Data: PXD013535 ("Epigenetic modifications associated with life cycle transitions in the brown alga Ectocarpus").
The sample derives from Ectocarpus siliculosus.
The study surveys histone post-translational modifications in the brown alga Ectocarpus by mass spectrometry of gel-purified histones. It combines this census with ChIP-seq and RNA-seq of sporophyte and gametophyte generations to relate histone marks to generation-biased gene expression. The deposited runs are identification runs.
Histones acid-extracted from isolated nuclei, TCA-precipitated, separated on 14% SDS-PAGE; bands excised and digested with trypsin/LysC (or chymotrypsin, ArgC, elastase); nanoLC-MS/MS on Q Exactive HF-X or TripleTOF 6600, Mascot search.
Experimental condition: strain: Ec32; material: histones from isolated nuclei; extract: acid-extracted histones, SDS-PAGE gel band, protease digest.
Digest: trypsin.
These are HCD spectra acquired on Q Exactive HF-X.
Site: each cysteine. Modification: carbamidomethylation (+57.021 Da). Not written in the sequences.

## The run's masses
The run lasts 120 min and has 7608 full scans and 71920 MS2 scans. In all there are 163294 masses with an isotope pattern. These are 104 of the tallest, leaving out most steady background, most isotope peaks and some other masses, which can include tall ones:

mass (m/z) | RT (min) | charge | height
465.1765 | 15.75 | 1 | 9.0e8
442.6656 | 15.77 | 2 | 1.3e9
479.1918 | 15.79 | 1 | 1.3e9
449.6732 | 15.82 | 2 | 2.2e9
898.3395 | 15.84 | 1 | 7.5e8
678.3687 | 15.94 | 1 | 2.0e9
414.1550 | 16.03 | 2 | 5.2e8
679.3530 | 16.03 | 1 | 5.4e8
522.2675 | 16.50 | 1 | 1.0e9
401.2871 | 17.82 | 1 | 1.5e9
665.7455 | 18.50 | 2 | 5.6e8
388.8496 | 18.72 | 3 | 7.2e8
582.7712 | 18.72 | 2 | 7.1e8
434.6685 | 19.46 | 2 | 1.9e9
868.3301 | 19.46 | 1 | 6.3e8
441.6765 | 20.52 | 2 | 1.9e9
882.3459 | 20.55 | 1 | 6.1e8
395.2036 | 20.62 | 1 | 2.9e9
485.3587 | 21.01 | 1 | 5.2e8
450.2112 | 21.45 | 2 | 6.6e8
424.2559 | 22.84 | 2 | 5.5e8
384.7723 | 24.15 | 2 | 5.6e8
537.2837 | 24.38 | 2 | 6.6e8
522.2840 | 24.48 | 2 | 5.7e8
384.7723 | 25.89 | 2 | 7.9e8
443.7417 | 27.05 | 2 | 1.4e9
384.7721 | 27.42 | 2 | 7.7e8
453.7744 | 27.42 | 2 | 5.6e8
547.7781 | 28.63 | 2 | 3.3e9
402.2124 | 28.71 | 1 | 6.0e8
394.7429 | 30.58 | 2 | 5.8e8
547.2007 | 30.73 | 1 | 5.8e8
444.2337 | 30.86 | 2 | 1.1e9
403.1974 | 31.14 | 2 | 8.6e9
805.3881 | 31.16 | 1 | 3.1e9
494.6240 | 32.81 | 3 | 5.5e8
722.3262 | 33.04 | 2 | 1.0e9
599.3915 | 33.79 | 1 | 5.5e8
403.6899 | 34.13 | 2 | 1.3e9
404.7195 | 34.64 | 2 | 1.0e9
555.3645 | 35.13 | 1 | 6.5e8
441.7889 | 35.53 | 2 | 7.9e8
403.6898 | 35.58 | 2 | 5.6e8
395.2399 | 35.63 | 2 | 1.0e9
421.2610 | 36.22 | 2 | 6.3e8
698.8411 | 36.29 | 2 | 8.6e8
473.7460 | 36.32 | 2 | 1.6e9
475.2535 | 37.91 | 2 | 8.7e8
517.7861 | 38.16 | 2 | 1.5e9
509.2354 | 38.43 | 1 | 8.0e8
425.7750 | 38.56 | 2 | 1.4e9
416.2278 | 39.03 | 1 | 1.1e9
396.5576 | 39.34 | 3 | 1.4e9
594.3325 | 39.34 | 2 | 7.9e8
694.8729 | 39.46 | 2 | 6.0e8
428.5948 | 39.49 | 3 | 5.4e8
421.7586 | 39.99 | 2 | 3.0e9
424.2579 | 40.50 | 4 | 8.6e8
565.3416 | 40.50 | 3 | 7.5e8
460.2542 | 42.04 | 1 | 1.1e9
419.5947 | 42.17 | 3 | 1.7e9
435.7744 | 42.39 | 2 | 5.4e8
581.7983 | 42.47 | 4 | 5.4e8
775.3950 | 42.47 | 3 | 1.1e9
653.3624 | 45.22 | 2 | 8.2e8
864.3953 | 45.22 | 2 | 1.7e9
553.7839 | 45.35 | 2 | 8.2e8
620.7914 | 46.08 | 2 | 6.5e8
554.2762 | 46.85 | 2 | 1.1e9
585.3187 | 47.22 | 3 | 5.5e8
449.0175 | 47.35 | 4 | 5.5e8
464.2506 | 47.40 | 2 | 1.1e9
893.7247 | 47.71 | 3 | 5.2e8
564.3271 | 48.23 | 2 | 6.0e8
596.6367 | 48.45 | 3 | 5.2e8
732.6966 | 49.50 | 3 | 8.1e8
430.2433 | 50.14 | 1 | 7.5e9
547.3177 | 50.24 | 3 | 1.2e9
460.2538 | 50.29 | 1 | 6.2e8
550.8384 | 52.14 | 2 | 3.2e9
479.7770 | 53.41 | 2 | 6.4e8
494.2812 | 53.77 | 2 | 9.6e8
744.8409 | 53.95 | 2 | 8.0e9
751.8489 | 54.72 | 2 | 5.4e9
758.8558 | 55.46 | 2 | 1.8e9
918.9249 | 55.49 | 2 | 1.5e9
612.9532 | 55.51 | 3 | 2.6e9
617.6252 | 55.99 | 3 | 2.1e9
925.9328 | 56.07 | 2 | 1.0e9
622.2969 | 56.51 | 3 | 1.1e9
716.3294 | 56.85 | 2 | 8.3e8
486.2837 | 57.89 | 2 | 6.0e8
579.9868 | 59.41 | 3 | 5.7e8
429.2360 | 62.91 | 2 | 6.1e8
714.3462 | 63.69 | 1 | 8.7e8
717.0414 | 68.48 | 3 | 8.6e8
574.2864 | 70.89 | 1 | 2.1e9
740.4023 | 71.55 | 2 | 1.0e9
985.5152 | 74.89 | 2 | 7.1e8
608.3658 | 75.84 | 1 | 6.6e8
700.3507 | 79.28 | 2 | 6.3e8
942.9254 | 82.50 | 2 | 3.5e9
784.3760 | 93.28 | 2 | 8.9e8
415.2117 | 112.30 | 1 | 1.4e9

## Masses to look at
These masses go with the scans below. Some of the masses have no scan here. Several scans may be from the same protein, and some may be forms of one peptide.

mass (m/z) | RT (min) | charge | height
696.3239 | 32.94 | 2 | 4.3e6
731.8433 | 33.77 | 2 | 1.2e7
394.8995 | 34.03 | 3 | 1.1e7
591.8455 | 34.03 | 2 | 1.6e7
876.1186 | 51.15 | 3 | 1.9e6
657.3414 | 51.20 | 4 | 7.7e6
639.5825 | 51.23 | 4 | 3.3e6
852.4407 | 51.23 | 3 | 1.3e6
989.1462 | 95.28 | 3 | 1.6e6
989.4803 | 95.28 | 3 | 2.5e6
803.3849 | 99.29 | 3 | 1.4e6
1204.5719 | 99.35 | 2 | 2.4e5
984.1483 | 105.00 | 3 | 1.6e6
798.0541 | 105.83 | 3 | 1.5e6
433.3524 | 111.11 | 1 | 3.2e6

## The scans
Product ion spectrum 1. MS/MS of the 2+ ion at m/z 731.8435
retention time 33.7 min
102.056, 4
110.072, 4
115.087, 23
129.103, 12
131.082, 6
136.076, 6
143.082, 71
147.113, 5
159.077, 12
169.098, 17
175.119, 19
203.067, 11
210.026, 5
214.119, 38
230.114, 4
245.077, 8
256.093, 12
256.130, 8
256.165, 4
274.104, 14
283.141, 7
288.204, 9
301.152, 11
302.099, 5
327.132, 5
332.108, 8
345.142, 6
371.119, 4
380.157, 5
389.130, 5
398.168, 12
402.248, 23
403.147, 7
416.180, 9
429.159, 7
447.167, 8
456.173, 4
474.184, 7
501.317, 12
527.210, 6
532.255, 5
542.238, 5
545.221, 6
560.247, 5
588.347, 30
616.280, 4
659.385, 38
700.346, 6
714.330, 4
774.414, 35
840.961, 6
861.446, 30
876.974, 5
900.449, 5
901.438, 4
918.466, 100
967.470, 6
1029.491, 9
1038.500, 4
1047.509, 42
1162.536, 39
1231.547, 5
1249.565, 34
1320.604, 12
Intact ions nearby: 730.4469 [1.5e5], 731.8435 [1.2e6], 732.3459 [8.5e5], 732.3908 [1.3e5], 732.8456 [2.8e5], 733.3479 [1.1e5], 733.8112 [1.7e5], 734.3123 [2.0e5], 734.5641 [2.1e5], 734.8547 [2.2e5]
Peptide candidates: {"AAASDEGSDASVNLR": "firm, 99%"}
Peaks accounted for:
y9	918.47
b2	143.08
y10	1047.51
y11	1162.54
y6	659.39
b3	214.12
y7	774.41
y12	1249.57
y8	861.45
y5	588.35
a2	115.09
y3	402.25
y1	175.12
int(ASD)	274.10
b5-H2O	398.17
int(ASD-H2O)	256.09
y4	501.32
y13	1320.60
int(AS)	159.08
int(SD)	203.07
b4	301.15
y2	288.20
y10-H2O	1029.49
b5	416.18
int(DE)	245.08
int(SDE)	332.11
int(ASDE)	403.15
b4-H2O	283.14
b6-H2O	527.21
b6	545.22
int(AS-CO)	131.08
int(AASD)	345.14
int(SDEG)	389.13
y9-H2O	900.45
int(DEG)	302.10
int(AAS)	230.11
y12-H2O++	616.28
imm. E	102.06
y9-NH3	901.44

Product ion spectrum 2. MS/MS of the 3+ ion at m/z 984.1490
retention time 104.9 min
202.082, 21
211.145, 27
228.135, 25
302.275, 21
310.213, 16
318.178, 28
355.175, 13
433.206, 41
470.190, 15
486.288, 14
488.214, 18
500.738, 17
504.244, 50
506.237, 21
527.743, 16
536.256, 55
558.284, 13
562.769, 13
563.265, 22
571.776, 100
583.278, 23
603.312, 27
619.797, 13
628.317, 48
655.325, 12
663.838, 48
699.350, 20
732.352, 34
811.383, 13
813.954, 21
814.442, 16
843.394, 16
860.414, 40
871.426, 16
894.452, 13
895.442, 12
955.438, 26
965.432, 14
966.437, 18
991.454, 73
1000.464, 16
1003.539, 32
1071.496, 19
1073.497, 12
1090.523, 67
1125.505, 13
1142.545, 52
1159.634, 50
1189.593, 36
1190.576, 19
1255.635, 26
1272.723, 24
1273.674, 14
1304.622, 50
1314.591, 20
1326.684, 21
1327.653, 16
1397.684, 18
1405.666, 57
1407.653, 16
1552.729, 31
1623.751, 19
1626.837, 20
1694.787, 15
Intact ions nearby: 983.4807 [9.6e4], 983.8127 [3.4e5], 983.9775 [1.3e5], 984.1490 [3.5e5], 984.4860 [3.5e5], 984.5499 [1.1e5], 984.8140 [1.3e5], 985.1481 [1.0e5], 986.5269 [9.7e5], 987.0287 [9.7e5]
Peptide candidates: {"SNLDKNQAEAALAAFTDVVMQEVADGNK via the M+1 peak": "firm, 99%"}
Peaks accounted for:
b11++	571.78
y9	991.45
y10	1090.52
y13	1405.67
b10++	536.26
b11	1142.55
y12	1304.62
y5	504.24
b13++	663.84
b12++	628.32
y4	433.21
y8	860.41
y11	1189.59
y7	732.35
y14	1552.73
y3	318.18
y6	603.31
b12	1255.64
int(NL)	228.14
b11-NH3++	563.27
b2	202.08
b13	1326.68
b14++	699.35
b10	1071.50
y15	1623.75
b14	1397.68
int(VMQE)	488.21
b9++	500.74
y8-NH3	843.39
b8	871.43
b10-NH3++	527.74
b9	1000.46
y16	1694.79
b5	558.28
b11-NH3	1125.51
b12-NH3++	619.80
b11-H2O++	562.77
y10-NH3	1073.50
y17-H2O++	895.44
b13-NH3++	655.33

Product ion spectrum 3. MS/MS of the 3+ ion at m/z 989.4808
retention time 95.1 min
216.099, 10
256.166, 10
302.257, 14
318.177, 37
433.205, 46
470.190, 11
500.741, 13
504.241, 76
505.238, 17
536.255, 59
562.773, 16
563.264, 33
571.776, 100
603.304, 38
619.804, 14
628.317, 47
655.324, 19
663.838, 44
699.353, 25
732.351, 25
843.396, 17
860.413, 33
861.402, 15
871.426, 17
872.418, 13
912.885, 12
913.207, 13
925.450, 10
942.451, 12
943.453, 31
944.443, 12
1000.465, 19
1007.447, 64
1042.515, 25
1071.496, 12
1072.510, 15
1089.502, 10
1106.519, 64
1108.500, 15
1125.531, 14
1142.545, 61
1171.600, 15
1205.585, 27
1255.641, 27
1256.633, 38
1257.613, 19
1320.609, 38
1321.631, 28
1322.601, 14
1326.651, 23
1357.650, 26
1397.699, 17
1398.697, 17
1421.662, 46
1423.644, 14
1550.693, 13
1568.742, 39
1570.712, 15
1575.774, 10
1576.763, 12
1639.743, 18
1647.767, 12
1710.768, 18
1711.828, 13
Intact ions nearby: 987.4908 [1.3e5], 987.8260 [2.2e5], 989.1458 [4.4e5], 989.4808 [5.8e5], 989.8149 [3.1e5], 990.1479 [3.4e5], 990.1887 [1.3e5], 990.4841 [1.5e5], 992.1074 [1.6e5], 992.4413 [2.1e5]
Peptide candidates: {"SNLDKNQAEAALAAFTDVVM[Oxidation]QEVADGNK via the M+1 peak": "firm, 99%"}
Peaks accounted for:
b11++	571.78
y5	504.24
y10	1106.52
y9	1007.45
b11	1142.55
b10++	536.26
b12++	628.32
y13	1421.66
y4	433.21
b13++	663.84
y14	1568.74
y12	1320.61
y6	603.30
y3	318.18
y8	860.41
b11-NH3++	563.26
y9-CH4SO	943.45
y11	1205.59
b12	1255.64
y13-CH4SO	1357.65
y7	732.35
y10-CH4SO	1042.52
b14++	699.35
b13	1326.65
b9	1000.47
b13-NH3++	655.32
y15	1639.74
b14 isotope	1398.70
b8	871.43
b14	1397.70
y8-NH3	843.40
b11-H2O++	562.77
b11-NH3	1125.53
b12-NH3++	619.80
b17-NH3++	872.42
b9++	500.74
y14-H2O	1550.69
b10	1071.50
y10-NH3	1089.50
int(AAL)	256.17
y15-CH4SO	1575.77

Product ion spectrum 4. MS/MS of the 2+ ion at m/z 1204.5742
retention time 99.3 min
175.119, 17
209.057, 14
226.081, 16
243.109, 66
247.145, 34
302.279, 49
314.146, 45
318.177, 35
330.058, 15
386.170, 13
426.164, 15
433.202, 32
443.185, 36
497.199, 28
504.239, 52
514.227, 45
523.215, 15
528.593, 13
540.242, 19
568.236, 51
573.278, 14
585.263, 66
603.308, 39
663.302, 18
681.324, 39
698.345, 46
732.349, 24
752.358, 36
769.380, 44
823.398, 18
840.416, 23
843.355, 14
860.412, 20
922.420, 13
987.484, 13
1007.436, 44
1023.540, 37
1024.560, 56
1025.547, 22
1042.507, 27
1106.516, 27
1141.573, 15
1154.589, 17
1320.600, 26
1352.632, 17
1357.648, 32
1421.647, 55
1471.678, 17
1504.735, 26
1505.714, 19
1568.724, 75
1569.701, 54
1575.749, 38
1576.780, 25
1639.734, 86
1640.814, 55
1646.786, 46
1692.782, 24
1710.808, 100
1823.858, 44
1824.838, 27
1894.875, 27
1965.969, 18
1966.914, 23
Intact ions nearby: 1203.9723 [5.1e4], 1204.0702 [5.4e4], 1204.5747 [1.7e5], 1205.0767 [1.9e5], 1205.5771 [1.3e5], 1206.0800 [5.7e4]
Peptide candidates: {"NQAEAALAAFTDVVM[Oxidation]QEVADGNK": "firm, 99%"}
Peaks accounted for:
y16	1710.81
y15	1639.73
y14	1568.72
b2	243.11
b6	585.26
y13	1421.65
y5	504.24
b6-NH3	568.24
b7	698.35
y16-CH4SO	1646.79
b3	314.15
b5	514.23
b8	769.38
y9	1007.44
y17	1823.86
y6	603.31
b7-NH3	681.32
y15-CH4SO	1575.75
b4	443.19
b8-NH3	752.36
y3	318.18
y4	433.20
y13-CH4SO	1357.65
b5-NH3	497.20
y10-CH4SO	1042.51
y10	1106.52
y12	1320.60
y7	732.35
y16-H2O	1692.78
b9	840.42
y8	860.41
b9-NH3	823.40
y19	1965.97
b2-NH3	226.08
b4-NH3	426.16
b10	987.48

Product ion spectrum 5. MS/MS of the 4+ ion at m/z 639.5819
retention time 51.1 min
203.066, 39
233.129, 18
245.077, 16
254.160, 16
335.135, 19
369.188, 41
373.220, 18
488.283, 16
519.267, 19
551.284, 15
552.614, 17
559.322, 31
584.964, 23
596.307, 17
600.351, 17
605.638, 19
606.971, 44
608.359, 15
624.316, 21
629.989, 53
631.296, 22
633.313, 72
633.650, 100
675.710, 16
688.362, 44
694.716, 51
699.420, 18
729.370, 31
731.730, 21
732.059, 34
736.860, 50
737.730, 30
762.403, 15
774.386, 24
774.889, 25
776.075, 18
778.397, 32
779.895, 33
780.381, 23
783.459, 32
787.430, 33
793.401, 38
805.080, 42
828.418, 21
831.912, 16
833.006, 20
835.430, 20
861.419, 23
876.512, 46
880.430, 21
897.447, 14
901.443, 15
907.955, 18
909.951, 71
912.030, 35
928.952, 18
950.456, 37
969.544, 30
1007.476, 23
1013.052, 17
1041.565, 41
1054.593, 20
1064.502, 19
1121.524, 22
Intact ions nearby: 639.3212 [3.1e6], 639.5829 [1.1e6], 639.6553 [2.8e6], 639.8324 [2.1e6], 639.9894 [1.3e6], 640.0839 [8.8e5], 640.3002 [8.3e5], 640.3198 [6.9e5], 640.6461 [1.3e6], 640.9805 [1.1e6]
Peptide candidates: {"AASDEGSDASVNLRKPAVVEAIAER": "firm, 99%"}
Peaks accounted for:
y20+++	694.72
y16++	876.51
y6	688.36
y23+++	805.08
y20++	1041.57
y17++	912.03
y7	787.43
y14++	783.46
y5	559.32
y18++	969.54
y21+++	737.73
y15++	833.01
y10	1054.59
y22+++	776.08
y19++	1013.05
y19+++	675.71
y4	488.28
y17+++	608.36

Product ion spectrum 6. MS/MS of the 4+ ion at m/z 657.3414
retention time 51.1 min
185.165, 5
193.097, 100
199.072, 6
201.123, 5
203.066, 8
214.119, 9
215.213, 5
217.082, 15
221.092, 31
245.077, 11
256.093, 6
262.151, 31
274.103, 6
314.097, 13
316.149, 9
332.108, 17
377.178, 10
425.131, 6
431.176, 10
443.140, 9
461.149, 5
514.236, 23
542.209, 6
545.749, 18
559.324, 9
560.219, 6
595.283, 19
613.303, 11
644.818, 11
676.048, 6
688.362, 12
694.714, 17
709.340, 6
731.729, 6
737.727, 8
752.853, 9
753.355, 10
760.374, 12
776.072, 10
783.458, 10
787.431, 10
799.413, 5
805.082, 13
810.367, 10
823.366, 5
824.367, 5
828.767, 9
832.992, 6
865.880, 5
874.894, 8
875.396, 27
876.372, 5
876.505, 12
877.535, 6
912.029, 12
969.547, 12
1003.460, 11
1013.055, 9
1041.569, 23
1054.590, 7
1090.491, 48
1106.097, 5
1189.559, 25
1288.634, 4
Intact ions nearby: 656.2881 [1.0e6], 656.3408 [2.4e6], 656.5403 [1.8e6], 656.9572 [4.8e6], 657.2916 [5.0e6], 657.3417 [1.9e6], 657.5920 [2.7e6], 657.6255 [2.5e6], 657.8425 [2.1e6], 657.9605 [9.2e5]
Relative to scan 5, the neutral mass is about 71.04 Da heavier. The two peak together, so the shorter may have broken off the longer in the ion source. The peaks in common include that scan's y17++, y18++, y19++, y20++, y20+++, y21+++, y22+++ and y23+++.
Peptide candidates: {"AAASDEGSDASVNLRKPAVVEAIAER": "firm, 99%"}
Peaks accounted for:
y20++	1041.57
int(SDE)	332.11
y20+++	694.71
y23+++	805.08
int(SDE-H2O)	314.10
y17++	912.03
y18++	969.55
y16++	876.51
y6	688.36
y7	787.43
y14++	783.46
y22+++	776.07
b3	214.12
y5	559.32
y24+++	828.77
y19++	1013.06
y21+++	737.73
y10	1054.59
int(ASD-H2O)	256.09
y15++	832.99
int(ASD)	274.10
y21++	1106.10

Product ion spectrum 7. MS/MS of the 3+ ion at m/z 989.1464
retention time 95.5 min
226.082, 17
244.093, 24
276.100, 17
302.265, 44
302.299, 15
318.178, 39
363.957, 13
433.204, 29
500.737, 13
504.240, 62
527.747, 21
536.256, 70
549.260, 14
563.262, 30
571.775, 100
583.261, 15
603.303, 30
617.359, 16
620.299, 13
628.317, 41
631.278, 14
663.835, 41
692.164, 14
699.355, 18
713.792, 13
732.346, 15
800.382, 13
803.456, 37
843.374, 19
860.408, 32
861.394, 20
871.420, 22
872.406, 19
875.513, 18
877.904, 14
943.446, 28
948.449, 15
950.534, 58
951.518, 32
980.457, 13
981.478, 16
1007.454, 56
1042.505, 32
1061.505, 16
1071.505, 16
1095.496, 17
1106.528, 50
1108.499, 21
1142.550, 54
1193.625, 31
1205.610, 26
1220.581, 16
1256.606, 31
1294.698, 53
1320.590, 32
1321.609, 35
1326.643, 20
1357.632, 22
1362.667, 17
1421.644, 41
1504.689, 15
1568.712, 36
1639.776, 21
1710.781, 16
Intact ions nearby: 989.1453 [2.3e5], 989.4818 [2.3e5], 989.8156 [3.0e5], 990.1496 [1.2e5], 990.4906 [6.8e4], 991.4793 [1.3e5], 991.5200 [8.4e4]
Compared with scan 4, this peptide measures about 557.28 Da heavier. The peaks in common include scan 4's y7, y8, y9, y10, y12, y13, y14 and y16. Moved by the same mass: that scan's b2 to 800.38 (b7 here), b3 to 871.42 (b8 here), b5 to 1071.51 (b10 here), b6 to 1142.55 (b11 here), b8 to 1326.64 (b13 here).
Peptide candidates: {"SNLDKNQAEAALAAFTDVVM[Oxidation]QEVADGNK": "firm, 99%"}
Peaks accounted for:
b11++	571.78
b10++	536.26
y5	504.24
y9	1007.45
b11	1142.55
y10	1106.53
y13	1421.64
b13++	663.84
b12++	628.32
y3	318.18
y14	1568.71
y12	1320.59
y8	860.41
y12-CH4SO	1256.61
y6	603.30
b11-NH3++	563.26
y4	433.20
y9-CH4SO	943.45
int(ADG)	244.09
b8	871.42
y15	1639.78
b10-NH3++	527.75
b13	1326.64
y8-NH3	843.37
b17-NH3++	872.41
b14++	699.36
int(M[Oxidation]Q)	276.10
b10	1071.51
y16	1710.78
y7	732.35
b9++	500.74
b7	800.38

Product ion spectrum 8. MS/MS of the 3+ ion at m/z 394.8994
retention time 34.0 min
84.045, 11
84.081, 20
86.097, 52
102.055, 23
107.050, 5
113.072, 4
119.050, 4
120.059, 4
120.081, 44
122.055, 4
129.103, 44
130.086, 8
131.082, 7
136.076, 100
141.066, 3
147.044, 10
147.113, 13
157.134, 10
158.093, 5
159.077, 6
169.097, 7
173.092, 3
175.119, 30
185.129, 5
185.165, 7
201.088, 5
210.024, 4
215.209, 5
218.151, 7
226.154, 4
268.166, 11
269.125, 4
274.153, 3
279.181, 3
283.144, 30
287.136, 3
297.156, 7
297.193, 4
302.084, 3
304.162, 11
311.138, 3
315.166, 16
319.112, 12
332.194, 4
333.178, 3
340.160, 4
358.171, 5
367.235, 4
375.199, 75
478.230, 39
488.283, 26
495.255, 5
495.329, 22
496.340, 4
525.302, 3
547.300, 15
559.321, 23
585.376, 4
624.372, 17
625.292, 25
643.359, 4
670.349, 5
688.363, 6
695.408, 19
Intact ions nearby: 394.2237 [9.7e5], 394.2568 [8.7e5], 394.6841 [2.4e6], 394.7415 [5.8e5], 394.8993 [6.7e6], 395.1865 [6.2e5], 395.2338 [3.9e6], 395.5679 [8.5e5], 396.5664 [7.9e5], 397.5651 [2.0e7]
Against scan 5, the neutral mass is about 1372.62 Da lighter. The peaks in common include scan 5's y4, y5 and y6.
Peptide candidates: {"KPAVVEAIAER": "firm, 99%"}
Peaks accounted for:
y3	375.20
imm. L/I	86.10
y1	175.12
y4	488.28
y5	559.32
imm. E	102.06
b5	495.33
imm. K-NH3	84.08
b7	695.41
b6	624.37
int(PAV)	268.17
imm. E-H2O	84.05
y2	304.16
y6	688.36
y3-NH3	358.17
y1-NH3	158.09
y6-H2O	670.35
b3	297.19
int(PAVV)	367.24
b2	226.15
b3-H2O	279.18
y2-NH3	287.14

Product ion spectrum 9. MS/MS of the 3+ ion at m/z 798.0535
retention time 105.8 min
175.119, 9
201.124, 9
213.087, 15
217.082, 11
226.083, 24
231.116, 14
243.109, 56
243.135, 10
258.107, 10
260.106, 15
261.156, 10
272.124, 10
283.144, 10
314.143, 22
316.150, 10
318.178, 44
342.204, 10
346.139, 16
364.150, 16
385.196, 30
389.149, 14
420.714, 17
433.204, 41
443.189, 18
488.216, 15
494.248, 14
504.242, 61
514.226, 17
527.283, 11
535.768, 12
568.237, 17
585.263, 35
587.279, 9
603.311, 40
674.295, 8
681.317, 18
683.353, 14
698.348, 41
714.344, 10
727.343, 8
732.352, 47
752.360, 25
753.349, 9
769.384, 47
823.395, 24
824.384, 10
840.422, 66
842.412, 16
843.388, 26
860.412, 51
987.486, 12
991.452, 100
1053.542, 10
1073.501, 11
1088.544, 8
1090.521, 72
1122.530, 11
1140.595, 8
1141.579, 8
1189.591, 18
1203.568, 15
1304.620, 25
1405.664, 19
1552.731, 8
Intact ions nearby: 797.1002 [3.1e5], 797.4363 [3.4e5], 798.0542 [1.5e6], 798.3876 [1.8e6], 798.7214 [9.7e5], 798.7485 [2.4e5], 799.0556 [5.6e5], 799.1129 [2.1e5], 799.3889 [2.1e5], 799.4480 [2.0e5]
Against scan 4, this peptide measures about 16.00 Da lighter. The peaks in common include scan 4's b9, b10, y3, y4, y5, y6, y7 and y8. Shifted by that mass: that scan's y9 to 991.45, y10 to 1090.52, y12 to 1304.62, y13 to 1405.66, y14 to 1552.73.
Peptide candidates: {"NQAEAALAAFTDVVMQEVADGNK": "firm, 99%"}
Peaks accounted for:
y9	991.45
y10	1090.52
b9	840.42
y5	504.24
b2	243.11
y8	860.41
b8	769.38
y7	732.35
y3	318.18
y4	433.20
b7	698.35
y6	603.31
b6	585.26
y8-NH3	843.39
b8-NH3	752.36
y12	1304.62
b2-NH3	226.08
b9-NH3	823.40
b3	314.14
y13	1405.66
b7-NH3	681.32
y11	1189.59
b4	443.19
b6-NH3	568.24
b5	514.23
int(FTD-H2O)	346.14
int(FTD)	364.15
int(VMQE)	488.22
int(MQ)	260.11
b12	1203.57
int(MQE)	389.15
int(VM)	231.12
b10	987.49
int(TD)	217.08
y10-NH3	1073.50
int(QE)	258.11
int(TDV)	316.15
y2	261.16
y7-H2O	714.34
int(AEA)	272.12
b11	1088.54
y14	1552.73

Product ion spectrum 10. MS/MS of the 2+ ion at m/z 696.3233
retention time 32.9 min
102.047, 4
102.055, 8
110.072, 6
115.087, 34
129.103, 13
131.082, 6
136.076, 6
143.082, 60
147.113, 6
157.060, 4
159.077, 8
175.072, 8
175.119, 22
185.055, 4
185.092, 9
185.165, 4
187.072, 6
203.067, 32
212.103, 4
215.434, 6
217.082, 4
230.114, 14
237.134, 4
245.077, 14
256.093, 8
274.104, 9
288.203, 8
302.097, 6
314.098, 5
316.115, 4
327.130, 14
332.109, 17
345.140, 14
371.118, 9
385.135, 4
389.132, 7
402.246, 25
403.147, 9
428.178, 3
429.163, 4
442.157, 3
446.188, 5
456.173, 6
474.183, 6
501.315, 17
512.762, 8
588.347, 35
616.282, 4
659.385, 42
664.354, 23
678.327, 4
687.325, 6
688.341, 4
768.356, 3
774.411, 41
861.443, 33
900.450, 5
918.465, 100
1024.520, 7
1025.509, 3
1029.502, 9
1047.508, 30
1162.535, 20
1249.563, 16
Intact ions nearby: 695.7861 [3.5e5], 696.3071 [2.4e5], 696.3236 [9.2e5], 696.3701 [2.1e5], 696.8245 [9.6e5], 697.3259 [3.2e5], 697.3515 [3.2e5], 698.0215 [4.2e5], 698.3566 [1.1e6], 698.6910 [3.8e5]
Compared with scan 1, the neutral mass is about 71.04 Da lighter. Recurring here: scan 1's y5, y6, y7, y8, y9, y10, y11 and y12. Moved by the same mass: that scan's b4 to 230.11 (b3 here), b5 to 345.14 (b4 here), b6 to 474.18 (b5 here).
Peptide candidates: {"AASDEGSDASVNLR": "firm, 99%"}
Peaks accounted for:
y9	918.47
b2	143.08
y6	659.39
y7	774.41
y5	588.35
a2	115.09
y8	861.44
int(SD)	203.07
y10	1047.51
y3	402.25
y1	175.12
y11	1162.54
y4	501.32
int(SDE)	332.11
y12	1249.56
b3	230.11
int(DE)	245.08
b4	345.14
b4-H2O	327.13
y10-H2O	1029.50
int(ASD)	274.10
int(ASDE)	403.15
int(ASD-H2O)	256.09
int(SD-CO)	175.07
int(AS)	159.08
y2	288.20
imm. E	102.06
int(SDEG)	389.13
int(AS-CO)	131.08
b5	474.18
precursor-H2O++	687.33
b5-H2O	456.17
int(DEG)	302.10
int(EG)	187.07
int(SDE-H2O)	314.10
y9-H2O	900.45
a5	446.19
b3-H2O	212.10
int(DE-CO)	217.08
y12-H2O++	616.28
int(SD-H2O)	185.06

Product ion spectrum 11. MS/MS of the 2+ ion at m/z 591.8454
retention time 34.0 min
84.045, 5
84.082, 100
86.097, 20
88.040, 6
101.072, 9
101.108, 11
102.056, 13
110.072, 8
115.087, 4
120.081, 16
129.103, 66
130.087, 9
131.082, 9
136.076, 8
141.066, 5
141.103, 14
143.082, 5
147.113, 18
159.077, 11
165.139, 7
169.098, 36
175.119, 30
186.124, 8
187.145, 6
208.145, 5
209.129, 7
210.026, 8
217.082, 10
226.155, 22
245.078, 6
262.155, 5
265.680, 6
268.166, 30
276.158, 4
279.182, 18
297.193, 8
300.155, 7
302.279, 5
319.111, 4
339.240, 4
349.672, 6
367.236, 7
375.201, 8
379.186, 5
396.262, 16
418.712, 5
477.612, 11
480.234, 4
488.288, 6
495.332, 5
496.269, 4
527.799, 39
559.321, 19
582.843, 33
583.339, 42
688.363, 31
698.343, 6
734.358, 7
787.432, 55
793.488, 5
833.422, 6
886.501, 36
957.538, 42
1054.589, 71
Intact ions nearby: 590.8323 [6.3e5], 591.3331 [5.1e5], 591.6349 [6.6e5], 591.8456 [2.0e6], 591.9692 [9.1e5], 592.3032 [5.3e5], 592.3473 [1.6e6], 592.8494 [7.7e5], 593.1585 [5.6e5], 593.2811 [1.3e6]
Same neutral mass as scan 8, at another charge and at about the same time. The peaks in common include scan 8's b2, b3, b5, y1, y3, y4, y5 and y6.
Peptide candidates: {"KPAVVEAIAER": "firm, 99%"}
Peaks accounted for:
imm. K-NH3	84.08
y10	1054.59
y7	787.43
y9	957.54
precursor-NH3++	583.34
y10++	527.80
y8	886.50
int(PA)	169.10
precursor-H2O++	582.84
y6	688.36
int(PAV)	268.17
y1	175.12
b2	226.16
imm. L/I	86.10
y5	559.32
b3-H2O	279.18
b4	396.26
int(PA-CO)	141.10
imm. E	102.06
a1	101.11
b3	297.19
y3	375.20
int(PAVV)	367.24
b2-NH3	209.13
int(VEA)	300.16
y4	488.29
b2-H2O	208.15
b5	495.33
imm. E-H2O	84.05

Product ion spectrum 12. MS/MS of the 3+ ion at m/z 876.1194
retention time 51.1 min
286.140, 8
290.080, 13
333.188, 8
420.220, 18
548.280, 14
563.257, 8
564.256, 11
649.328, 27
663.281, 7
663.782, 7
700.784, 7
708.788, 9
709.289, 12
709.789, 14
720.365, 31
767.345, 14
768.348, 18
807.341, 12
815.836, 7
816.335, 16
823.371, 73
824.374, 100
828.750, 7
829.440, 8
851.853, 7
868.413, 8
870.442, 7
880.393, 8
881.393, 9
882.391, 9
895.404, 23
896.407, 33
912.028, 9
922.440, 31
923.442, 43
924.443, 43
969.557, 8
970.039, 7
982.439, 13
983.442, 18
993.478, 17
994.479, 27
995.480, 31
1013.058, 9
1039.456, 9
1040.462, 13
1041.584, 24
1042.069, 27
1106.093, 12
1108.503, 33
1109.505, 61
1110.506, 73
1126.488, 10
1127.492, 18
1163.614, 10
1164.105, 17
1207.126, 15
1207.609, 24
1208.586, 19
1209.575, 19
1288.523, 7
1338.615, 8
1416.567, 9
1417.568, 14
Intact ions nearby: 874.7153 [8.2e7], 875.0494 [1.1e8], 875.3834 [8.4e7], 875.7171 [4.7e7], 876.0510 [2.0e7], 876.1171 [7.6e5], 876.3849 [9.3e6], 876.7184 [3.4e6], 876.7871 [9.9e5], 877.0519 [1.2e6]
Same neutral mass as scan 6, at another charge and at about the same time. Shared peaks include that scan's y17++, y18++, y19++, y20++ and y21++.
Peptide candidates: {"AAASDEGSDASVNLRKPAVVEAIAER": "good, 90%"}
Peaks accounted for:
y20++	1041.58
y23++	1207.13
y21++	1106.09
y22++	1163.61
y19++	1013.06
y17++	912.03
y18++	969.56
precursor-NH3+++	870.44

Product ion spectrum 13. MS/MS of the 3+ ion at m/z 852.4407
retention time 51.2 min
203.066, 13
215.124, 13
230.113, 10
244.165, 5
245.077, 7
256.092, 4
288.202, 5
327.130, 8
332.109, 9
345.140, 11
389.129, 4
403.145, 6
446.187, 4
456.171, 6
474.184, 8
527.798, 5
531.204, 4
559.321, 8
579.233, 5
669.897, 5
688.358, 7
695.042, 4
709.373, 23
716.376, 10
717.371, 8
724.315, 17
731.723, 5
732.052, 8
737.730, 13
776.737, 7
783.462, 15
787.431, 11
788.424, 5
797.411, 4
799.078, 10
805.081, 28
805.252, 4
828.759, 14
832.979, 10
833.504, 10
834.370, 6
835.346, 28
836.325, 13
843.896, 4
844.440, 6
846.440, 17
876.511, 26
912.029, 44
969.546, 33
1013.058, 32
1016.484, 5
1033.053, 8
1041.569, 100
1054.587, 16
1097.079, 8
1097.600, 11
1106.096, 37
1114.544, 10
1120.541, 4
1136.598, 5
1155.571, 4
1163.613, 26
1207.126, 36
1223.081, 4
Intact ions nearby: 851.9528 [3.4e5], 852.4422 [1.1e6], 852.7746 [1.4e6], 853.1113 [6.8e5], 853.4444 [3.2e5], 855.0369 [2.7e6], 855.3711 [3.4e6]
The same neutral mass as scan 5, at another charge and at about the same time. Recurring here: scan 5's y10, y14++, y16++, y17++, y18++, y19++, y20++ and y23+++.
Peptide candidates: {"AASDEGSDASVNLRKPAVVEAIAER": "firm, 99%"}
Peaks accounted for:
y20++	1041.57
y17++	912.03
y21++	1106.10
y23++	1207.13
y18++	969.55
y19++	1013.06
y23+++	805.08
y22++	1163.61
y16++	876.51
precursor-H2O+++	846.44
y10	1054.59
y14++	783.46
y24+++	828.76
int(SD)	203.07
y7	787.43
b4	345.14
b3	230.11
int(SDE)	332.11
y21-H2O++	1097.08
b5	474.18
y5	559.32
b4-H2O	327.13
y20-NH3++	1033.05
y6	688.36
int(DE)	245.08
int(ASDE)	403.15
b5-H2O	456.17
y12++	669.90
y10++	527.80
int(SDEG)	389.13
a5	446.19
b6	531.20

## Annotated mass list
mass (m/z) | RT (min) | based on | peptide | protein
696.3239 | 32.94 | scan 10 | AASDEGSDASVNLR | DNA-binding protein HU (D8LST5)
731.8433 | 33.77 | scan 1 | AAASDEGSDASVNLR | DNA-binding protein HU (D8LST5)
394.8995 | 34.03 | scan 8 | KPAVVEAIAER | DNA-binding protein HU (D8LST5)
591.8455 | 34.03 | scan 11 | KPAVVEAIAER | DNA-binding protein HU (D8LST5)
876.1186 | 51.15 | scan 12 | AAASDEGSDASVNLRKPAVVEAIAER | DNA-binding protein HU (D8LST5)
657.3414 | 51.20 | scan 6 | AAASDEGSDASVNLRKPAVVEAIAER | DNA-binding protein HU (D8LST5)
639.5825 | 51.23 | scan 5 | AASDEGSDASVNLRKPAVVEAIAER | DNA-binding protein HU (D8LST5)
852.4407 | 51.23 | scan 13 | AASDEGSDASVNLRKPAVVEAIAER | DNA-binding protein HU (D8LST5)
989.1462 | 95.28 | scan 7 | SNLDKNQAEAALAAFTDVVM[Oxidation]QEVADGNK | DNA-binding protein HU (D8LST5)
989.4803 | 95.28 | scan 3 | SNLDKNQAEAALAAFTDVVM[Oxidation]QEVADGNK via the M+1 peak | DNA-binding protein HU (D8LST5)
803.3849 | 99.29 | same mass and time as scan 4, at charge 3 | NQAEAALAAFTDVVM[Oxidation]QEVADGNK | DNA-binding protein HU (D8LST5)
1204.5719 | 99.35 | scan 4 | NQAEAALAAFTDVVM[Oxidation]QEVADGNK | DNA-binding protein HU (D8LST5)
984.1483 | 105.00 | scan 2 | SNLDKNQAEAALAAFTDVVMQEVADGNK via the M+1 peak | DNA-binding protein HU (D8LST5)
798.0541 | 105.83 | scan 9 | NQAEAALAAFTDVVMQEVADGNK | DNA-binding protein HU (D8LST5)
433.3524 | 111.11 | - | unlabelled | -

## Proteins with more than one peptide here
- Scans 1, 2, 3, 4, 5, 6, 7, 8, 9, 10, 11, 12 and 13: 7 peptides of DNA-binding protein HU (Esi_0076_0101, D8LST5). These scans cover residues 54-107 of its 161 residues.